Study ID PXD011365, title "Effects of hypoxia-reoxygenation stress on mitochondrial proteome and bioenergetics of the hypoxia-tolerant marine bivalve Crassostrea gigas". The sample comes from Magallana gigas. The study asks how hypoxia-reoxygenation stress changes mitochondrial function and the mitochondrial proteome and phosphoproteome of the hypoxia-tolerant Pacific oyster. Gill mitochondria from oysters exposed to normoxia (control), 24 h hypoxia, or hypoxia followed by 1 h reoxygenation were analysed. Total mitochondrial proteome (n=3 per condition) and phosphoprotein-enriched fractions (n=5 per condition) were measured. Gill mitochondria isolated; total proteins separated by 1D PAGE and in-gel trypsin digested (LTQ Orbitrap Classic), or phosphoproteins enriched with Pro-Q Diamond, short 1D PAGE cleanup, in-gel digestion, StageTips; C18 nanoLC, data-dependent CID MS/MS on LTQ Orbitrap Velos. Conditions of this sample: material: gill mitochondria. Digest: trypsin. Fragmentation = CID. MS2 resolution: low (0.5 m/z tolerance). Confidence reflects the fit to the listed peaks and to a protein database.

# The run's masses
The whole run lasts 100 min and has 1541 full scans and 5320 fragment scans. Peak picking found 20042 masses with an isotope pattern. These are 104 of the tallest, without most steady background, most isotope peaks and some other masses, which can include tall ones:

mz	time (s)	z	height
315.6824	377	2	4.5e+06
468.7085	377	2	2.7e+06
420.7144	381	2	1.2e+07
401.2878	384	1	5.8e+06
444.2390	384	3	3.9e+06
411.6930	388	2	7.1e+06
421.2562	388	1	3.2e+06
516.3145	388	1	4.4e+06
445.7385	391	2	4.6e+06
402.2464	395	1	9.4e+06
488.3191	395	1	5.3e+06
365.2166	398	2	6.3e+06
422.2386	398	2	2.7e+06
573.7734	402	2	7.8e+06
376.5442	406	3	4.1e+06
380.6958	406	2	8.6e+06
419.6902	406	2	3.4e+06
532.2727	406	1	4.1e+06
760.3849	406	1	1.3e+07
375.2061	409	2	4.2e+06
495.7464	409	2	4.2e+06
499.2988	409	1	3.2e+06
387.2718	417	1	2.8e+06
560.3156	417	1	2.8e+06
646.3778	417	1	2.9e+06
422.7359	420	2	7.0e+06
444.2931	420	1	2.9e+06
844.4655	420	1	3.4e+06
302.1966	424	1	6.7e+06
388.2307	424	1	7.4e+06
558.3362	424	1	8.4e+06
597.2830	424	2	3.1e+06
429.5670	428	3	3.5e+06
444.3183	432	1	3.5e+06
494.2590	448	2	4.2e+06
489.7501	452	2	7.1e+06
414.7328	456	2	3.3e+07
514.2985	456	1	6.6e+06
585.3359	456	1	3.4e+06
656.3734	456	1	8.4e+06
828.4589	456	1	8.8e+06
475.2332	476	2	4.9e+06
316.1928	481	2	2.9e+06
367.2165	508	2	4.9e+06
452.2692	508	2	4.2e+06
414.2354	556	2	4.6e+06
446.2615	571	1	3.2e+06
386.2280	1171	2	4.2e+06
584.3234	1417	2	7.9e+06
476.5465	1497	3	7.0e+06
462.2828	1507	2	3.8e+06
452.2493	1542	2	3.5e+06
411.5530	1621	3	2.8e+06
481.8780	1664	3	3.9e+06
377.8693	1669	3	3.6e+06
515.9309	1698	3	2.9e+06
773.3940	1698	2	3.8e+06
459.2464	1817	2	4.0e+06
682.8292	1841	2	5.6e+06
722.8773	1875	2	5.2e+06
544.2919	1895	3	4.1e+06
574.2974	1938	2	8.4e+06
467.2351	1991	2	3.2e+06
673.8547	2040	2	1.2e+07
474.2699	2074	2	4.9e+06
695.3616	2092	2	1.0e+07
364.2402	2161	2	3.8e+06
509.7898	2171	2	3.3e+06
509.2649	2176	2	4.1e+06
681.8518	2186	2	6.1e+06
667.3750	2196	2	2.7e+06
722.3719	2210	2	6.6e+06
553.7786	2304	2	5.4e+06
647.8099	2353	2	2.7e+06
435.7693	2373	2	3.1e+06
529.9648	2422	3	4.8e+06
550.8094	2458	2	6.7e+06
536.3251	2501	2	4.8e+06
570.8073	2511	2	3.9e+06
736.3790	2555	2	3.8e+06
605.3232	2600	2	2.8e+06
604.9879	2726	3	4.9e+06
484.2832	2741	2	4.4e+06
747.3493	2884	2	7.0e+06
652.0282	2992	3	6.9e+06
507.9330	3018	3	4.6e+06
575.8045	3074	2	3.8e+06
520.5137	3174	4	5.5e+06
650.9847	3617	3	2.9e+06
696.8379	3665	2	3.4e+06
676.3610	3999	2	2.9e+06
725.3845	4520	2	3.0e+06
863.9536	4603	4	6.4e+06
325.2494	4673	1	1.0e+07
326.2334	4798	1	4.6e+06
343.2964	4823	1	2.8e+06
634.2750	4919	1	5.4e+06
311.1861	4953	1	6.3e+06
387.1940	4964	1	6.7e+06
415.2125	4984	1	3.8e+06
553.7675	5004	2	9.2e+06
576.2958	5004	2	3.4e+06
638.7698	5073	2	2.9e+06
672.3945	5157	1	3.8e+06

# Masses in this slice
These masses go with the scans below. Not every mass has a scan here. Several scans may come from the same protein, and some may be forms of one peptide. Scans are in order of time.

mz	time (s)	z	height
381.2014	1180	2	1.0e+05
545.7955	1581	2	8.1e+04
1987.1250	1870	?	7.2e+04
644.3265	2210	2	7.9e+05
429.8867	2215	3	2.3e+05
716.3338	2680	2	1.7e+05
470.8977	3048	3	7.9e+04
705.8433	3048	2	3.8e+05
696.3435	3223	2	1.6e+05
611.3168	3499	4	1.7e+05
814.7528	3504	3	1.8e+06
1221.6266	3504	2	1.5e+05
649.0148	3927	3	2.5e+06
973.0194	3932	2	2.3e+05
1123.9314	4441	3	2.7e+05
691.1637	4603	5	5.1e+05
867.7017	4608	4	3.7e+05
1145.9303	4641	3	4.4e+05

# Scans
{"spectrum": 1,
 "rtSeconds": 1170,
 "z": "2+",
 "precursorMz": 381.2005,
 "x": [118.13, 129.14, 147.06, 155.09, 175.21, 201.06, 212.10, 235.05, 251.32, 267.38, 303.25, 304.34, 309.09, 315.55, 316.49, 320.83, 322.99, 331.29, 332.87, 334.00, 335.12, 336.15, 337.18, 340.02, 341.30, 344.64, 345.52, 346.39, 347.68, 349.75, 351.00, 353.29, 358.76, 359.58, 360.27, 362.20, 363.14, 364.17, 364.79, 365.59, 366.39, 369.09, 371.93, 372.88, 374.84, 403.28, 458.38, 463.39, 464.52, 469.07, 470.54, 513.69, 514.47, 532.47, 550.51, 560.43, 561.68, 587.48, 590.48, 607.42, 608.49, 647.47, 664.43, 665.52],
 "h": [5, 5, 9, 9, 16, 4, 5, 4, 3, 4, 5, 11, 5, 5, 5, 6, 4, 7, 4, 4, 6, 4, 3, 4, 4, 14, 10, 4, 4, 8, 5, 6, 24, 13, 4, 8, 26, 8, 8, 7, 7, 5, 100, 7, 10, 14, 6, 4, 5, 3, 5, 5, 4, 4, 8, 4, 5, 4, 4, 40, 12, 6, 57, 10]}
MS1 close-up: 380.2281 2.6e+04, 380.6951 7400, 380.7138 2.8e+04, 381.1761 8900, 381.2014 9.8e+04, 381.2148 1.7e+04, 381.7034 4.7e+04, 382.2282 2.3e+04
Top candidate: PGGFVER (prob. 99%)
Assigned peaks:
b2: 155.09
y1: 175.21
b3: 212.10
y2: 304.34
b4-H2O: 341.30
p-H2O^2: 371.93
y3: 403.28
b5: 458.38
y4-H2O: 532.47
b6: 587.48
y5: 607.42
y5 M+1: 608.49
y6: 664.43
y6 M+1: 665.52

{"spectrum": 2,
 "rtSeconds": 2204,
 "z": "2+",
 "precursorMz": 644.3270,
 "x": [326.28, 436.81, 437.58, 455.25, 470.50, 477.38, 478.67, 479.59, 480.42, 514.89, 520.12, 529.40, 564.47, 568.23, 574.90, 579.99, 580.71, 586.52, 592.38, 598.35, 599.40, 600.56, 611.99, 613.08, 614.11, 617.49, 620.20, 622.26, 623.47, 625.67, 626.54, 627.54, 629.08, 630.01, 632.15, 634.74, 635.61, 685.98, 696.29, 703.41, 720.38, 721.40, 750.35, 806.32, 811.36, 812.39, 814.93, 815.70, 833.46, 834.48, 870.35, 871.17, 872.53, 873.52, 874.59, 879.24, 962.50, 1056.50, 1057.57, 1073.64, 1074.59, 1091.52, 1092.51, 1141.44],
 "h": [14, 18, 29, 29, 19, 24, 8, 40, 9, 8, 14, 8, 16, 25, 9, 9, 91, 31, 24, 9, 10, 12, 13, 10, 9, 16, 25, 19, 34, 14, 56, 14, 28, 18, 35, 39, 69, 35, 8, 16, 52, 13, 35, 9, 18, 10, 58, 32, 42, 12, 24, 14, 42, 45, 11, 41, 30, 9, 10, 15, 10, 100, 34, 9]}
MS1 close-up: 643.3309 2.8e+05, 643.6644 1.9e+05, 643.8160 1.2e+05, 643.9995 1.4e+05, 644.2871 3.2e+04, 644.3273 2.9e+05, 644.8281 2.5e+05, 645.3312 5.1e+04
Top candidate: PVEEIQDTSAAK (prob. 99%)
Assigned peaks:
b3: 326.28
b4: 455.25
y5: 477.38
b5: 568.23
y6: 592.38
p-H2O^2: 635.61
b6: 696.29
y7: 720.38
y7 M+1: 721.40
b7: 811.36
b7 M+1: 812.39
y8: 833.46
y8 M+1: 834.48
y9: 962.50
y10: 1091.52
y10 M+1: 1092.51
b11: 1141.44

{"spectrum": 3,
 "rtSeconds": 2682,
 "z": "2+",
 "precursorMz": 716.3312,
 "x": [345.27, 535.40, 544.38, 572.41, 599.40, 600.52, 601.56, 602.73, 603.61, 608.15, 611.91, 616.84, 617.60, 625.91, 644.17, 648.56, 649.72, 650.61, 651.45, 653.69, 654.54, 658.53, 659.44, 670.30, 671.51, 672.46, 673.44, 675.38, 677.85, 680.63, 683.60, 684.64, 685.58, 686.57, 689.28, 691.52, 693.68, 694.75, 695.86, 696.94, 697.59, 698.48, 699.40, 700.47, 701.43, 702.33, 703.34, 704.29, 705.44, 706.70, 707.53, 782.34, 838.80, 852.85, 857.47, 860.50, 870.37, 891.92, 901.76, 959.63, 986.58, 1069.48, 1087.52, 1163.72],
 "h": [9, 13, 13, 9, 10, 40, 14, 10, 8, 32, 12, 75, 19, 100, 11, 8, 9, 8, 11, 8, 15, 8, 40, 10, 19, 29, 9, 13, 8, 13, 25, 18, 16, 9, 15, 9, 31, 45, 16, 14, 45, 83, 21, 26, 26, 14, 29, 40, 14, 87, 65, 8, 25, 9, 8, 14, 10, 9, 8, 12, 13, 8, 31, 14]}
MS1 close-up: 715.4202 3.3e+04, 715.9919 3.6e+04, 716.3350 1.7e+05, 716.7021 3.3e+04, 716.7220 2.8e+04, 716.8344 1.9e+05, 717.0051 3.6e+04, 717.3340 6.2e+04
Top candidate: NPGGFVERETYY (prob. 99%)
Assigned peaks:
y2: 345.27
b6: 572.41
b11^2: 625.91
y11^2: 659.44
b7: 701.43
b7 M+1: 702.33
b8: 857.47
y6: 860.50
y7: 959.63
b9: 986.58
b10-H2O: 1069.48
b10: 1087.52
y9: 1163.72

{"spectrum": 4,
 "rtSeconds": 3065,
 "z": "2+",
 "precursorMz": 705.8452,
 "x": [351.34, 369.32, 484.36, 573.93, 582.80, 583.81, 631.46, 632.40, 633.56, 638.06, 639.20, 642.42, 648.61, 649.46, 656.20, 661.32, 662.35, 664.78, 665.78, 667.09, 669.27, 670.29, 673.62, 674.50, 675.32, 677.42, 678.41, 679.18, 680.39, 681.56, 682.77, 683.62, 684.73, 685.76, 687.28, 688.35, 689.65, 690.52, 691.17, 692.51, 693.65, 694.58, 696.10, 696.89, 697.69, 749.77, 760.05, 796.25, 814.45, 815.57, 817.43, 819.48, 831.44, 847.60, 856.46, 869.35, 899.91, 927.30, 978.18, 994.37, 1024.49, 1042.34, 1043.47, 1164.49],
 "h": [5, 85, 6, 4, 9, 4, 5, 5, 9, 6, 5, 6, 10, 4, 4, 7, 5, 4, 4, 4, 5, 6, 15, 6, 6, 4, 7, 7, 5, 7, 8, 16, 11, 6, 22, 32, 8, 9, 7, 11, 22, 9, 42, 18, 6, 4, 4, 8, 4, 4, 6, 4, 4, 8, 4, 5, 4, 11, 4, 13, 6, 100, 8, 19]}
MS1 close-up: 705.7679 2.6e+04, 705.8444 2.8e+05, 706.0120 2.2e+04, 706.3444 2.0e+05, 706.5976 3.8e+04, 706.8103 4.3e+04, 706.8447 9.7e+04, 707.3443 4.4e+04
Top candidate: FVGLM[Oxidation]SM[Dioxidation]IDPPR (prob. 85%); alternatively other (prob. 15%)
Assigned peaks:
y3: 369.32
y4: 484.36
y10^2: 582.80
b7-H2O: 796.25
b7: 814.45
b8: 927.30
y8: 994.37
b9-H2O: 1024.49
b9: 1042.34
b9 M+1: 1043.47
y10: 1164.49

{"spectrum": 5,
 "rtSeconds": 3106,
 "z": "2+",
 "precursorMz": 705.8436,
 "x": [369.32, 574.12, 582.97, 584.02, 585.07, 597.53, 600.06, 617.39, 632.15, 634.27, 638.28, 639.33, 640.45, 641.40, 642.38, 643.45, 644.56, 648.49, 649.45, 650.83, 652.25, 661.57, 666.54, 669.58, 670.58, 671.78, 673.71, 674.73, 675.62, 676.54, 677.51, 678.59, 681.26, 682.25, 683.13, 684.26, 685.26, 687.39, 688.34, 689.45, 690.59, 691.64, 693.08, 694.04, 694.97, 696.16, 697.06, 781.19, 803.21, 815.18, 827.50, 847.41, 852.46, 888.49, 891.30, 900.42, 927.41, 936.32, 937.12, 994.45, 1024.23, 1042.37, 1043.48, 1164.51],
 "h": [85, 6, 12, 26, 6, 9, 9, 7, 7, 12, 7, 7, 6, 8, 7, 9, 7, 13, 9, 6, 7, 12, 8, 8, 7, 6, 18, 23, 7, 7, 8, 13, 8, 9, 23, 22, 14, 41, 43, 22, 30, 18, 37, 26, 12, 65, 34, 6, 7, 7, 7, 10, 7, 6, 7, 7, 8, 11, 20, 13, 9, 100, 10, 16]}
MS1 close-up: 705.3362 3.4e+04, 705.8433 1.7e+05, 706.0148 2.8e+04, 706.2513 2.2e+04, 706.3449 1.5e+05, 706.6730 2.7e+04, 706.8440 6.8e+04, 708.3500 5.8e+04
The same precursor as scan 4. The peaks in common include scan 4's b8, b9, y3, y8, y10 and y10^2.
Top candidate: FVGLM[Oxidation]SM[Dioxidation]IDPPR (prob. 90%)
Assigned peaks:
y3: 369.32
y10^2: 582.97
y5: 597.53
y7: 847.41
b8: 927.41
y8: 994.45
b9: 1042.37
b9 M+1: 1043.48
y10: 1164.51

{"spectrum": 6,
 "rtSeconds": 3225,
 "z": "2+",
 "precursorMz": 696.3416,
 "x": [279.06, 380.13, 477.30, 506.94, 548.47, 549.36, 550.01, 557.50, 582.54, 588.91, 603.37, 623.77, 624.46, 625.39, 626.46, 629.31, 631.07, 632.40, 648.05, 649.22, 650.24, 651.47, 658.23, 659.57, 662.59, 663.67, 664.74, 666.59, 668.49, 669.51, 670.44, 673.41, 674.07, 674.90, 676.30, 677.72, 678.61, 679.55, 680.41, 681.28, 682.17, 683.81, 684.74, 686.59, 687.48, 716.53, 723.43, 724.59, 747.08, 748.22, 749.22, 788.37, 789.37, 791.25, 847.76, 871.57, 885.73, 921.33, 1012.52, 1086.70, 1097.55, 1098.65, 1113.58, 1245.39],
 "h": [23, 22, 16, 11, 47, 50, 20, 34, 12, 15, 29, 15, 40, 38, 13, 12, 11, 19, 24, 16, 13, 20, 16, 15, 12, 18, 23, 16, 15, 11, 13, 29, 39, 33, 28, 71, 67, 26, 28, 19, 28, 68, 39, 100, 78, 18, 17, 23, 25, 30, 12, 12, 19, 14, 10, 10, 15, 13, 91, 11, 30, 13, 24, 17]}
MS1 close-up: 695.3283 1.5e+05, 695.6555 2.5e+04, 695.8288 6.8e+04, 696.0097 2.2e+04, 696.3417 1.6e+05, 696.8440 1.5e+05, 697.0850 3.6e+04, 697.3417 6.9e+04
Top candidate: DM[Dioxidation]TPAQIDEVLK (prob. 90%)
Assigned peaks:
b2: 279.06
b3: 380.13
b4: 477.30
y9^2: 506.94
b5 or y10-H2O^2: 548.47
y10^2: 557.50
y5: 603.37
b6-H2O: 658.23
b6: 676.30
y6: 716.53
b7: 789.37
y9: 1012.52
y10: 1113.58

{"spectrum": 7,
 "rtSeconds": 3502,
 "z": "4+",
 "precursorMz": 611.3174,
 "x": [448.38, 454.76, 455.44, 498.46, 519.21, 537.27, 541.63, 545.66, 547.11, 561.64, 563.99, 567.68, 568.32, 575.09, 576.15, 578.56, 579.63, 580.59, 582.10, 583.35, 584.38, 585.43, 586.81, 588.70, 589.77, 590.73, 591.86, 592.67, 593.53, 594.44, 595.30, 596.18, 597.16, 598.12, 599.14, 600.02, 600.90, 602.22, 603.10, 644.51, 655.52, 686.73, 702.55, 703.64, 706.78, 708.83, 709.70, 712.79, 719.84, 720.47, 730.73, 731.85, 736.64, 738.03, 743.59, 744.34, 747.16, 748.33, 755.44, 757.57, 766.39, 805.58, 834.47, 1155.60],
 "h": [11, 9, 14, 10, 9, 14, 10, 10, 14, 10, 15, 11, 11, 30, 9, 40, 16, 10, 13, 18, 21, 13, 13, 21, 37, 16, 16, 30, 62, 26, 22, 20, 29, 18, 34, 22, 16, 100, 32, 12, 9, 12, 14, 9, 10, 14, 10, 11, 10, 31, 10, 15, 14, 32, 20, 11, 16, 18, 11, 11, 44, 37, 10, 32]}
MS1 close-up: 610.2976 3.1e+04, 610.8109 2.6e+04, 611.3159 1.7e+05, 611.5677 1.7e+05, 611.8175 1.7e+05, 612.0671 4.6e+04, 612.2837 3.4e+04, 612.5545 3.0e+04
Top candidate: TIEDIAAERGVPVEEIQDTSAAK (prob. 90%)
Assigned peaks:
b11^2: 578.56
y6: 592.67
y12^2: 644.51
y7: 720.47
b15^2: 805.58
b11: 1155.60

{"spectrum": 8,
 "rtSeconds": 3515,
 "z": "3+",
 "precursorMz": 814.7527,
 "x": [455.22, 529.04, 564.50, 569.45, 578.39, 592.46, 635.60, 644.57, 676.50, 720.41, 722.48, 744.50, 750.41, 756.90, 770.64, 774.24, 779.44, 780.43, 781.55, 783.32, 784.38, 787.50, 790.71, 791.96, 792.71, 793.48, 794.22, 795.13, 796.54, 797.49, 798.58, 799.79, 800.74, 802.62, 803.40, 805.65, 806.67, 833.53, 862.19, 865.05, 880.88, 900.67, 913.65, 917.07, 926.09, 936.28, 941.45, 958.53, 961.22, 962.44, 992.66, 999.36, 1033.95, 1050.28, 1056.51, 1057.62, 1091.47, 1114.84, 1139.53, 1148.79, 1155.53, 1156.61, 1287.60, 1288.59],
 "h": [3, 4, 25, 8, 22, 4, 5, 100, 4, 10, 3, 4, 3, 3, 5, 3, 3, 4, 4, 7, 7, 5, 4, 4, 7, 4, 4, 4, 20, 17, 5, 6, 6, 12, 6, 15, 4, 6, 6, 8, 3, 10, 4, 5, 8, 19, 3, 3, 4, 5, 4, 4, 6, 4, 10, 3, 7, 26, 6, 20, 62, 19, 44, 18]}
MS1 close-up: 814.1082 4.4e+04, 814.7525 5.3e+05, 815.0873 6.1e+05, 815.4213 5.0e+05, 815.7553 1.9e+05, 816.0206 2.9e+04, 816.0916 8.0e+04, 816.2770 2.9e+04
Same neutral mass as scan 7, at another charge and at about the same time. Shared peaks include that scan's b11, b11^2, b15^2, y7 and y12^2.
Top candidate: TIEDIAAERGVPVEEIQDTSAAK (prob. 99%)
Assigned peaks:
b11-H2O^2: 569.45
b11^2: 578.39
y12^2: 644.57
b13^2: 676.50
y7: 720.41
y14^2: 722.48
b15-H2O^2: 796.54
b15^2: 805.65
y8: 833.53
y16^2: 865.05
y17^2: 900.67
b17^2: 926.09
y18^2: 936.28
y9: 962.44
y19^2: 992.66
b19^2: 1033.95
b10: 1056.51
b10 M+1: 1057.62
y10: 1091.47
y21^2: 1114.84
b22^2: 1148.79
b11: 1155.53
b11 M+1: 1156.61
y12: 1287.60
y12 M+1: 1288.59

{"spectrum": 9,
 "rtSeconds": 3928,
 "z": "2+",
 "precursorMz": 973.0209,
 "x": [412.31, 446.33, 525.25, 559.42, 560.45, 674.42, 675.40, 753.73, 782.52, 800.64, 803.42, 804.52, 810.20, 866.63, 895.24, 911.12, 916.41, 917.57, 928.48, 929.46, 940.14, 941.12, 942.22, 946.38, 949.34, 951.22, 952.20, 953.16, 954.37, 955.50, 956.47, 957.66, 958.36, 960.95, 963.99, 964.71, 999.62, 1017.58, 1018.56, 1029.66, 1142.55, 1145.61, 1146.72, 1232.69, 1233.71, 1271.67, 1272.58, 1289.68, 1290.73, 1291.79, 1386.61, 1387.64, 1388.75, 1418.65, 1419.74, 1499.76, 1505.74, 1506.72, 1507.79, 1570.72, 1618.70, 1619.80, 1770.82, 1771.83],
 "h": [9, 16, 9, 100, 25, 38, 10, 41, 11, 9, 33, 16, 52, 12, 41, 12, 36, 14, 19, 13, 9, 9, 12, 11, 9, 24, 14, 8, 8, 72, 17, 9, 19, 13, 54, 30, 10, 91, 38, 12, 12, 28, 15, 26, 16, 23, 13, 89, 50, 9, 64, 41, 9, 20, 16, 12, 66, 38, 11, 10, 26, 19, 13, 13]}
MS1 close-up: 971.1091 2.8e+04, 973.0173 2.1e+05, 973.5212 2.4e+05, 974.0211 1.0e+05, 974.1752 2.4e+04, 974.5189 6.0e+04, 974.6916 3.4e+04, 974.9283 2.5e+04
Top candidate: GVGIISEGSKTIEDIAAER (prob. 99%)
Assigned peaks:
a5: 412.31
y4: 446.33
y5: 559.42
y5 M+1: 560.45
y6: 674.42
y6 M+1: 675.40
y14^2: 753.73
b9-H2O: 782.52
y7: 803.42
y7 M+1: 804.52
y15^2: 810.20
y16^2: 866.63
y17^2: 895.24
y8: 916.41
y8 M+1: 917.57
b10: 928.48
b10 M+1: 929.46
p-H2O^2: 963.99
y9: 1017.58
y9 M+1: 1018.56
b11: 1029.66
b12: 1142.55
y10: 1145.61
y10 M+1: 1146.72
y11: 1232.69
y11 M+1: 1233.71
b13: 1271.67
b13 M+1: 1272.58
y12: 1289.68
y12 M+1: 1290.73
b14: 1386.61
b14 M+1: 1387.64
y13: 1418.65
y13 M+1: 1419.74
b15: 1499.76
y14: 1505.74
y14 M+1: 1506.72
b16: 1570.72
y15: 1618.70
y15 M+1: 1619.80
b18: 1770.82
b18 M+1: 1771.83

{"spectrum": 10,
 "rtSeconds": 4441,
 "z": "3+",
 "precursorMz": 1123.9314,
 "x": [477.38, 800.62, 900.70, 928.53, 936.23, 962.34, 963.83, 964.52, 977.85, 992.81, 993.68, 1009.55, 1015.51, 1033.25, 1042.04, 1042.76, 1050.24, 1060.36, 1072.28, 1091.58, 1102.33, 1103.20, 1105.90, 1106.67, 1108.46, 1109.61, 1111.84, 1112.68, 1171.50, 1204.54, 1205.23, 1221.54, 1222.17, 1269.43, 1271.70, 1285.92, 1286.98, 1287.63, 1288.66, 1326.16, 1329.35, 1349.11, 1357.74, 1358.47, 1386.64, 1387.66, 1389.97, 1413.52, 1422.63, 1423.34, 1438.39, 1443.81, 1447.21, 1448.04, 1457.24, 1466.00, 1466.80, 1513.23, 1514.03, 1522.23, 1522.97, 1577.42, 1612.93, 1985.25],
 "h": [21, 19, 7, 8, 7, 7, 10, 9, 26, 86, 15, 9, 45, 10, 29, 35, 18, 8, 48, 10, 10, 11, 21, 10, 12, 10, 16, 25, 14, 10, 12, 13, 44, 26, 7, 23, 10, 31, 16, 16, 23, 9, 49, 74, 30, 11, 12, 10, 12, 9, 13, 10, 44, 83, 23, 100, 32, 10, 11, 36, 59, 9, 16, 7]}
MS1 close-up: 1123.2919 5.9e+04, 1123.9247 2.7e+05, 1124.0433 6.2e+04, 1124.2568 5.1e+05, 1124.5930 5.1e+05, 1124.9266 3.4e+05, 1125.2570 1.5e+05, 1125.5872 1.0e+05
Compared with scan 8, the neutral mass is about 927.54 Da heavier. The peaks in common include that scan's y9, y10, y12, y17^2 and y18^2. Moved by the same mass, divided by the ion's charge: scan 8's b11^2 to 1042.04 (b21^2 here), b15^2 to 1269.43 (b25^2 here), b17^2 to 1389.97 (b27^2 here).
Top candidate: GVGIISEGSKTIEDIAAERGVPVEEIQDTSAAK (prob. 90%)
Assigned peaks:
y5: 477.38
y15^2 or b9: 800.62
y17^2: 900.70
b10: 928.53
y18^2: 936.23
y9: 962.34
b19^2: 963.83
y28^3: 977.85
y19^2 or b20^2: 992.81
y29^3: 1015.51
b21-H2O^2: 1033.25
b21^2: 1042.04
y20^2: 1050.24
y31^3: 1072.28
y10: 1091.58
y22^2: 1171.50
b24^2: 1204.54
y23^2: 1221.54
b25^2: 1269.43
b13: 1271.70
y24^2: 1285.92
y12: 1287.63
y12 M+1: 1288.66
b26^2: 1326.16
y25^2: 1329.35
y26^2: 1357.74
y13 or b14: 1386.64
b27^2: 1389.97
y27^2: 1422.63
b28-H2O^2: 1438.39
y14: 1443.81
b28^2: 1447.21
y28^2: 1466.00
y29-H2O^2: 1513.23
y29^2: 1522.23

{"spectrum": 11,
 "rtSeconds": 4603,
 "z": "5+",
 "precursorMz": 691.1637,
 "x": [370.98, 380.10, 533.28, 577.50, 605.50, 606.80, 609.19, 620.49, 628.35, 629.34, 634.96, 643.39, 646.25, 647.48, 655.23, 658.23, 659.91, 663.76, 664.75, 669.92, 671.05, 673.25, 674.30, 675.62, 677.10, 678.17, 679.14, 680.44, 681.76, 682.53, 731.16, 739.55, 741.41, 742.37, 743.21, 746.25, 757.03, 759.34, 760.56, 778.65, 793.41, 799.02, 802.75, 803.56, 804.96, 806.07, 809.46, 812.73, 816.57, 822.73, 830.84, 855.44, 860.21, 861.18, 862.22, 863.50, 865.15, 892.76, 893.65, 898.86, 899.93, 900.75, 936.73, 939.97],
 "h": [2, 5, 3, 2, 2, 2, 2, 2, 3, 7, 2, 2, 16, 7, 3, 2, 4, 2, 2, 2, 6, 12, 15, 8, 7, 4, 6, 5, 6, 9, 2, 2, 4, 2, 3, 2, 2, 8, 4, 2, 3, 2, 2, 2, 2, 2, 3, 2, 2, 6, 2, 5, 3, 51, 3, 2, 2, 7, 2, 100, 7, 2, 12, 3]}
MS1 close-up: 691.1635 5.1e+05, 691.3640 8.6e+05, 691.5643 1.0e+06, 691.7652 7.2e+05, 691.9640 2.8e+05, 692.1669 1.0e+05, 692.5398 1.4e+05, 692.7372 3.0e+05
Top candidate: QAADM[Oxidation]ILLDDNFASIVTGVEEGRLIFDNLKK (prob. 90%)
Assigned peaks:
b5: 533.28
b6: 646.25
b12^2: 682.53
b7: 759.34
y23^3: 861.18
y24^3: 898.86

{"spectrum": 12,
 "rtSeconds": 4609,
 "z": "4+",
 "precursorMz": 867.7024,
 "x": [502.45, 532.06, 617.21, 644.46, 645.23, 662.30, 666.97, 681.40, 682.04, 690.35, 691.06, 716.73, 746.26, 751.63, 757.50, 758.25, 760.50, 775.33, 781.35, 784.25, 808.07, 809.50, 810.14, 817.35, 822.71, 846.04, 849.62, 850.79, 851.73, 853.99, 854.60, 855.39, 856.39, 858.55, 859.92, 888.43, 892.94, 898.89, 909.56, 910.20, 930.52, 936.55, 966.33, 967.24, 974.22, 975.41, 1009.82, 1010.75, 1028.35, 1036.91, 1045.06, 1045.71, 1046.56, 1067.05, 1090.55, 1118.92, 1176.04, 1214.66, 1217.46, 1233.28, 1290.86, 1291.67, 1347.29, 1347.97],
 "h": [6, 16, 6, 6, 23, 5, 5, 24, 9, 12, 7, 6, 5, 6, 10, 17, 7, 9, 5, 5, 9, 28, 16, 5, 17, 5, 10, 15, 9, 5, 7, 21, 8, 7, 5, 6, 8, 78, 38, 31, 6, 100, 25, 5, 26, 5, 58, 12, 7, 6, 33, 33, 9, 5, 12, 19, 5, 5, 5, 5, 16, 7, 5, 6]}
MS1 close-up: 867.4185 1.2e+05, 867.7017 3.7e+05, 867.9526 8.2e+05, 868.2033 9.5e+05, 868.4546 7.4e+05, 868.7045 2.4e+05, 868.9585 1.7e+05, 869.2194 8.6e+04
Relative to scan 11, this peptide measures about 16.00 Da heavier. The peaks in common include scan 11's y24^3. Shifted by that mass, divided by the ion's charge: scan 11's b6 to 662.30, b7 to 775.33, b12^2 to 690.35.
Top candidate: QAADM[Dioxidation]ILLDDNFASIVTGVEEGRLIFDNLKK (prob. 80%); alternatively other (prob. 20%)
Assigned peaks:
b5-NH3: 532.06
b6-NH3: 645.23
b6: 662.30
y11^2: 666.97
b12^2: 690.35
b7-H2O: 757.50
b7-NH3: 758.25
b7: 775.33
y14^2: 809.50
y22^3: 822.71
y15^2: 859.92
b8: 888.43
y24^3: 898.89
y16^2: 909.56
y25^3: 936.55
y17^2: 966.33
y26^3: 974.22
y18^2: 1009.82
y19^2: 1045.06
y29^3 or a10: 1090.55
y20^2: 1118.92
y22^2: 1233.28
y23^2: 1290.86
y24^2: 1347.29

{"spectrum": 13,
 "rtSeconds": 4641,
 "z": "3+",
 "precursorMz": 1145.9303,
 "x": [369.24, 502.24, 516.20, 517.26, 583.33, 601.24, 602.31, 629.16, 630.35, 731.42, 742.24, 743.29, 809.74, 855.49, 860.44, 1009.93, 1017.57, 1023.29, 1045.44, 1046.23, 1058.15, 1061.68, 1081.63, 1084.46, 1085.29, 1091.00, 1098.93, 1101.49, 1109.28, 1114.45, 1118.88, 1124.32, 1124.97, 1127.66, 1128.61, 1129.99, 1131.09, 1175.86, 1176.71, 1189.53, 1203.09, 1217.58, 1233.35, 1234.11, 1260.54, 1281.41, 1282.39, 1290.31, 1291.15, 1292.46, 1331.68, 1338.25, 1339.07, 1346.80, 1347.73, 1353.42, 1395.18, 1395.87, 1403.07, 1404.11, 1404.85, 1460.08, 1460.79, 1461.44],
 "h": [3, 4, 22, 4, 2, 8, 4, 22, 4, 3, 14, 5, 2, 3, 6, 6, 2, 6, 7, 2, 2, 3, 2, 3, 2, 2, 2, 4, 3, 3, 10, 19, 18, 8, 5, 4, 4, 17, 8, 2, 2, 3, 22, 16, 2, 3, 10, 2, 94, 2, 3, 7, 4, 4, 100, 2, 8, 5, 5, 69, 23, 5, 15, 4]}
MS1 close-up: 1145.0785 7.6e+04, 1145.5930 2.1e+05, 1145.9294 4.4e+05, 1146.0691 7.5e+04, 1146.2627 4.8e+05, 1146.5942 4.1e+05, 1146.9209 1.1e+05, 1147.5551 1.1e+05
Top candidate: QAADMILLDDNFASIVTGVEEGRLIFDNLKK (prob. 90%)
Assigned peaks:
b4-NH3: 369.24
y4: 502.24
y12^2: 731.42
y20^2: 1118.88
y21^2: 1175.86
y22^2: 1233.35
y23^2: 1291.15
y25^2: 1404.11
y26^2: 1460.79

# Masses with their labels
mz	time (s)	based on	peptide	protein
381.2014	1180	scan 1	PGGFVER	Sodium/potassium-transporting ATPase subunit alpha (K1R0L4)
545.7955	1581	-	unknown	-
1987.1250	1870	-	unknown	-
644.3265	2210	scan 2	PVEEIQDTSAAK	Sodium/potassium-transporting ATPase subunit alpha (K1R0L4)
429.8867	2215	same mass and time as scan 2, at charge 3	PVEEIQDTSAAK	Sodium/potassium-transporting ATPase subunit alpha (K1R0L4)
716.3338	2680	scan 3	NPGGFVERETYY	Sodium/potassium-transporting ATPase subunit alpha (K1R0L4)
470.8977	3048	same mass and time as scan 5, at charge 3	FVGLM[Oxidation]SM[Dioxidation]IDPPR	Sodium/potassium-transporting ATPase subunit alpha (K1R0L4)
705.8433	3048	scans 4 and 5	FVGLM[Oxidation]SM[Dioxidation]IDPPR	Sodium/potassium-transporting ATPase subunit alpha (K1R0L4)
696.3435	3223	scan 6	DM[Dioxidation]TPAQIDEVLK	Sodium/potassium-transporting ATPase subunit alpha (K1R0L4)
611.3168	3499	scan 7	TIEDIAAERGVPVEEIQDTSAAK	Sodium/potassium-transporting ATPase subunit alpha (K1R0L4)
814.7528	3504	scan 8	TIEDIAAERGVPVEEIQDTSAAK	Sodium/potassium-transporting ATPase subunit alpha (K1R0L4)
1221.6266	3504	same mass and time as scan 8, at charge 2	TIEDIAAERGVPVEEIQDTSAAK	Sodium/potassium-transporting ATPase subunit alpha (K1R0L4)
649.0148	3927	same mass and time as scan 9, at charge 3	GVGIISEGSKTIEDIAAER	Sodium/potassium-transporting ATPase subunit alpha (K1R0L4)
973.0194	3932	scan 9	GVGIISEGSKTIEDIAAER	Sodium/potassium-transporting ATPase subunit alpha (K1R0L4)
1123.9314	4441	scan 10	GVGIISEGSKTIEDIAAERGVPVEEIQDTSAAK	Sodium/potassium-transporting ATPase subunit alpha (K1R0L4)
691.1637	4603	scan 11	QAADM[Oxidation]ILLDDNFASIVTGVEEGRLIFDNLKK	Sodium/potassium-transporting ATPase subunit alpha (K1R0L4)
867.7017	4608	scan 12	QAADM[Dioxidation]ILLDDNFASIVTGVEEGRLIFDNLKK (uncertain)	Sodium/potassium-transporting ATPase subunit alpha (K1R0L4), if the peptide is right
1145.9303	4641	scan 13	QAADMILLDDNFASIVTGVEEGRLIFDNLKK	Sodium/potassium-transporting ATPase subunit alpha (K1R0L4)

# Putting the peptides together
- Scans 1, 2, 3, 4, 5, 6, 7, 8, 9, 10, 11 and 13: 9 peptides of Sodium/potassium-transporting ATPase subunit alpha (CGI_10005591, K1R0L4, Magallana gigas). These scans cover residues 611-622, 656-688, 699-710, 771-801 and 1039-1050 of its 1050 residues. Scan 12 may belong here too.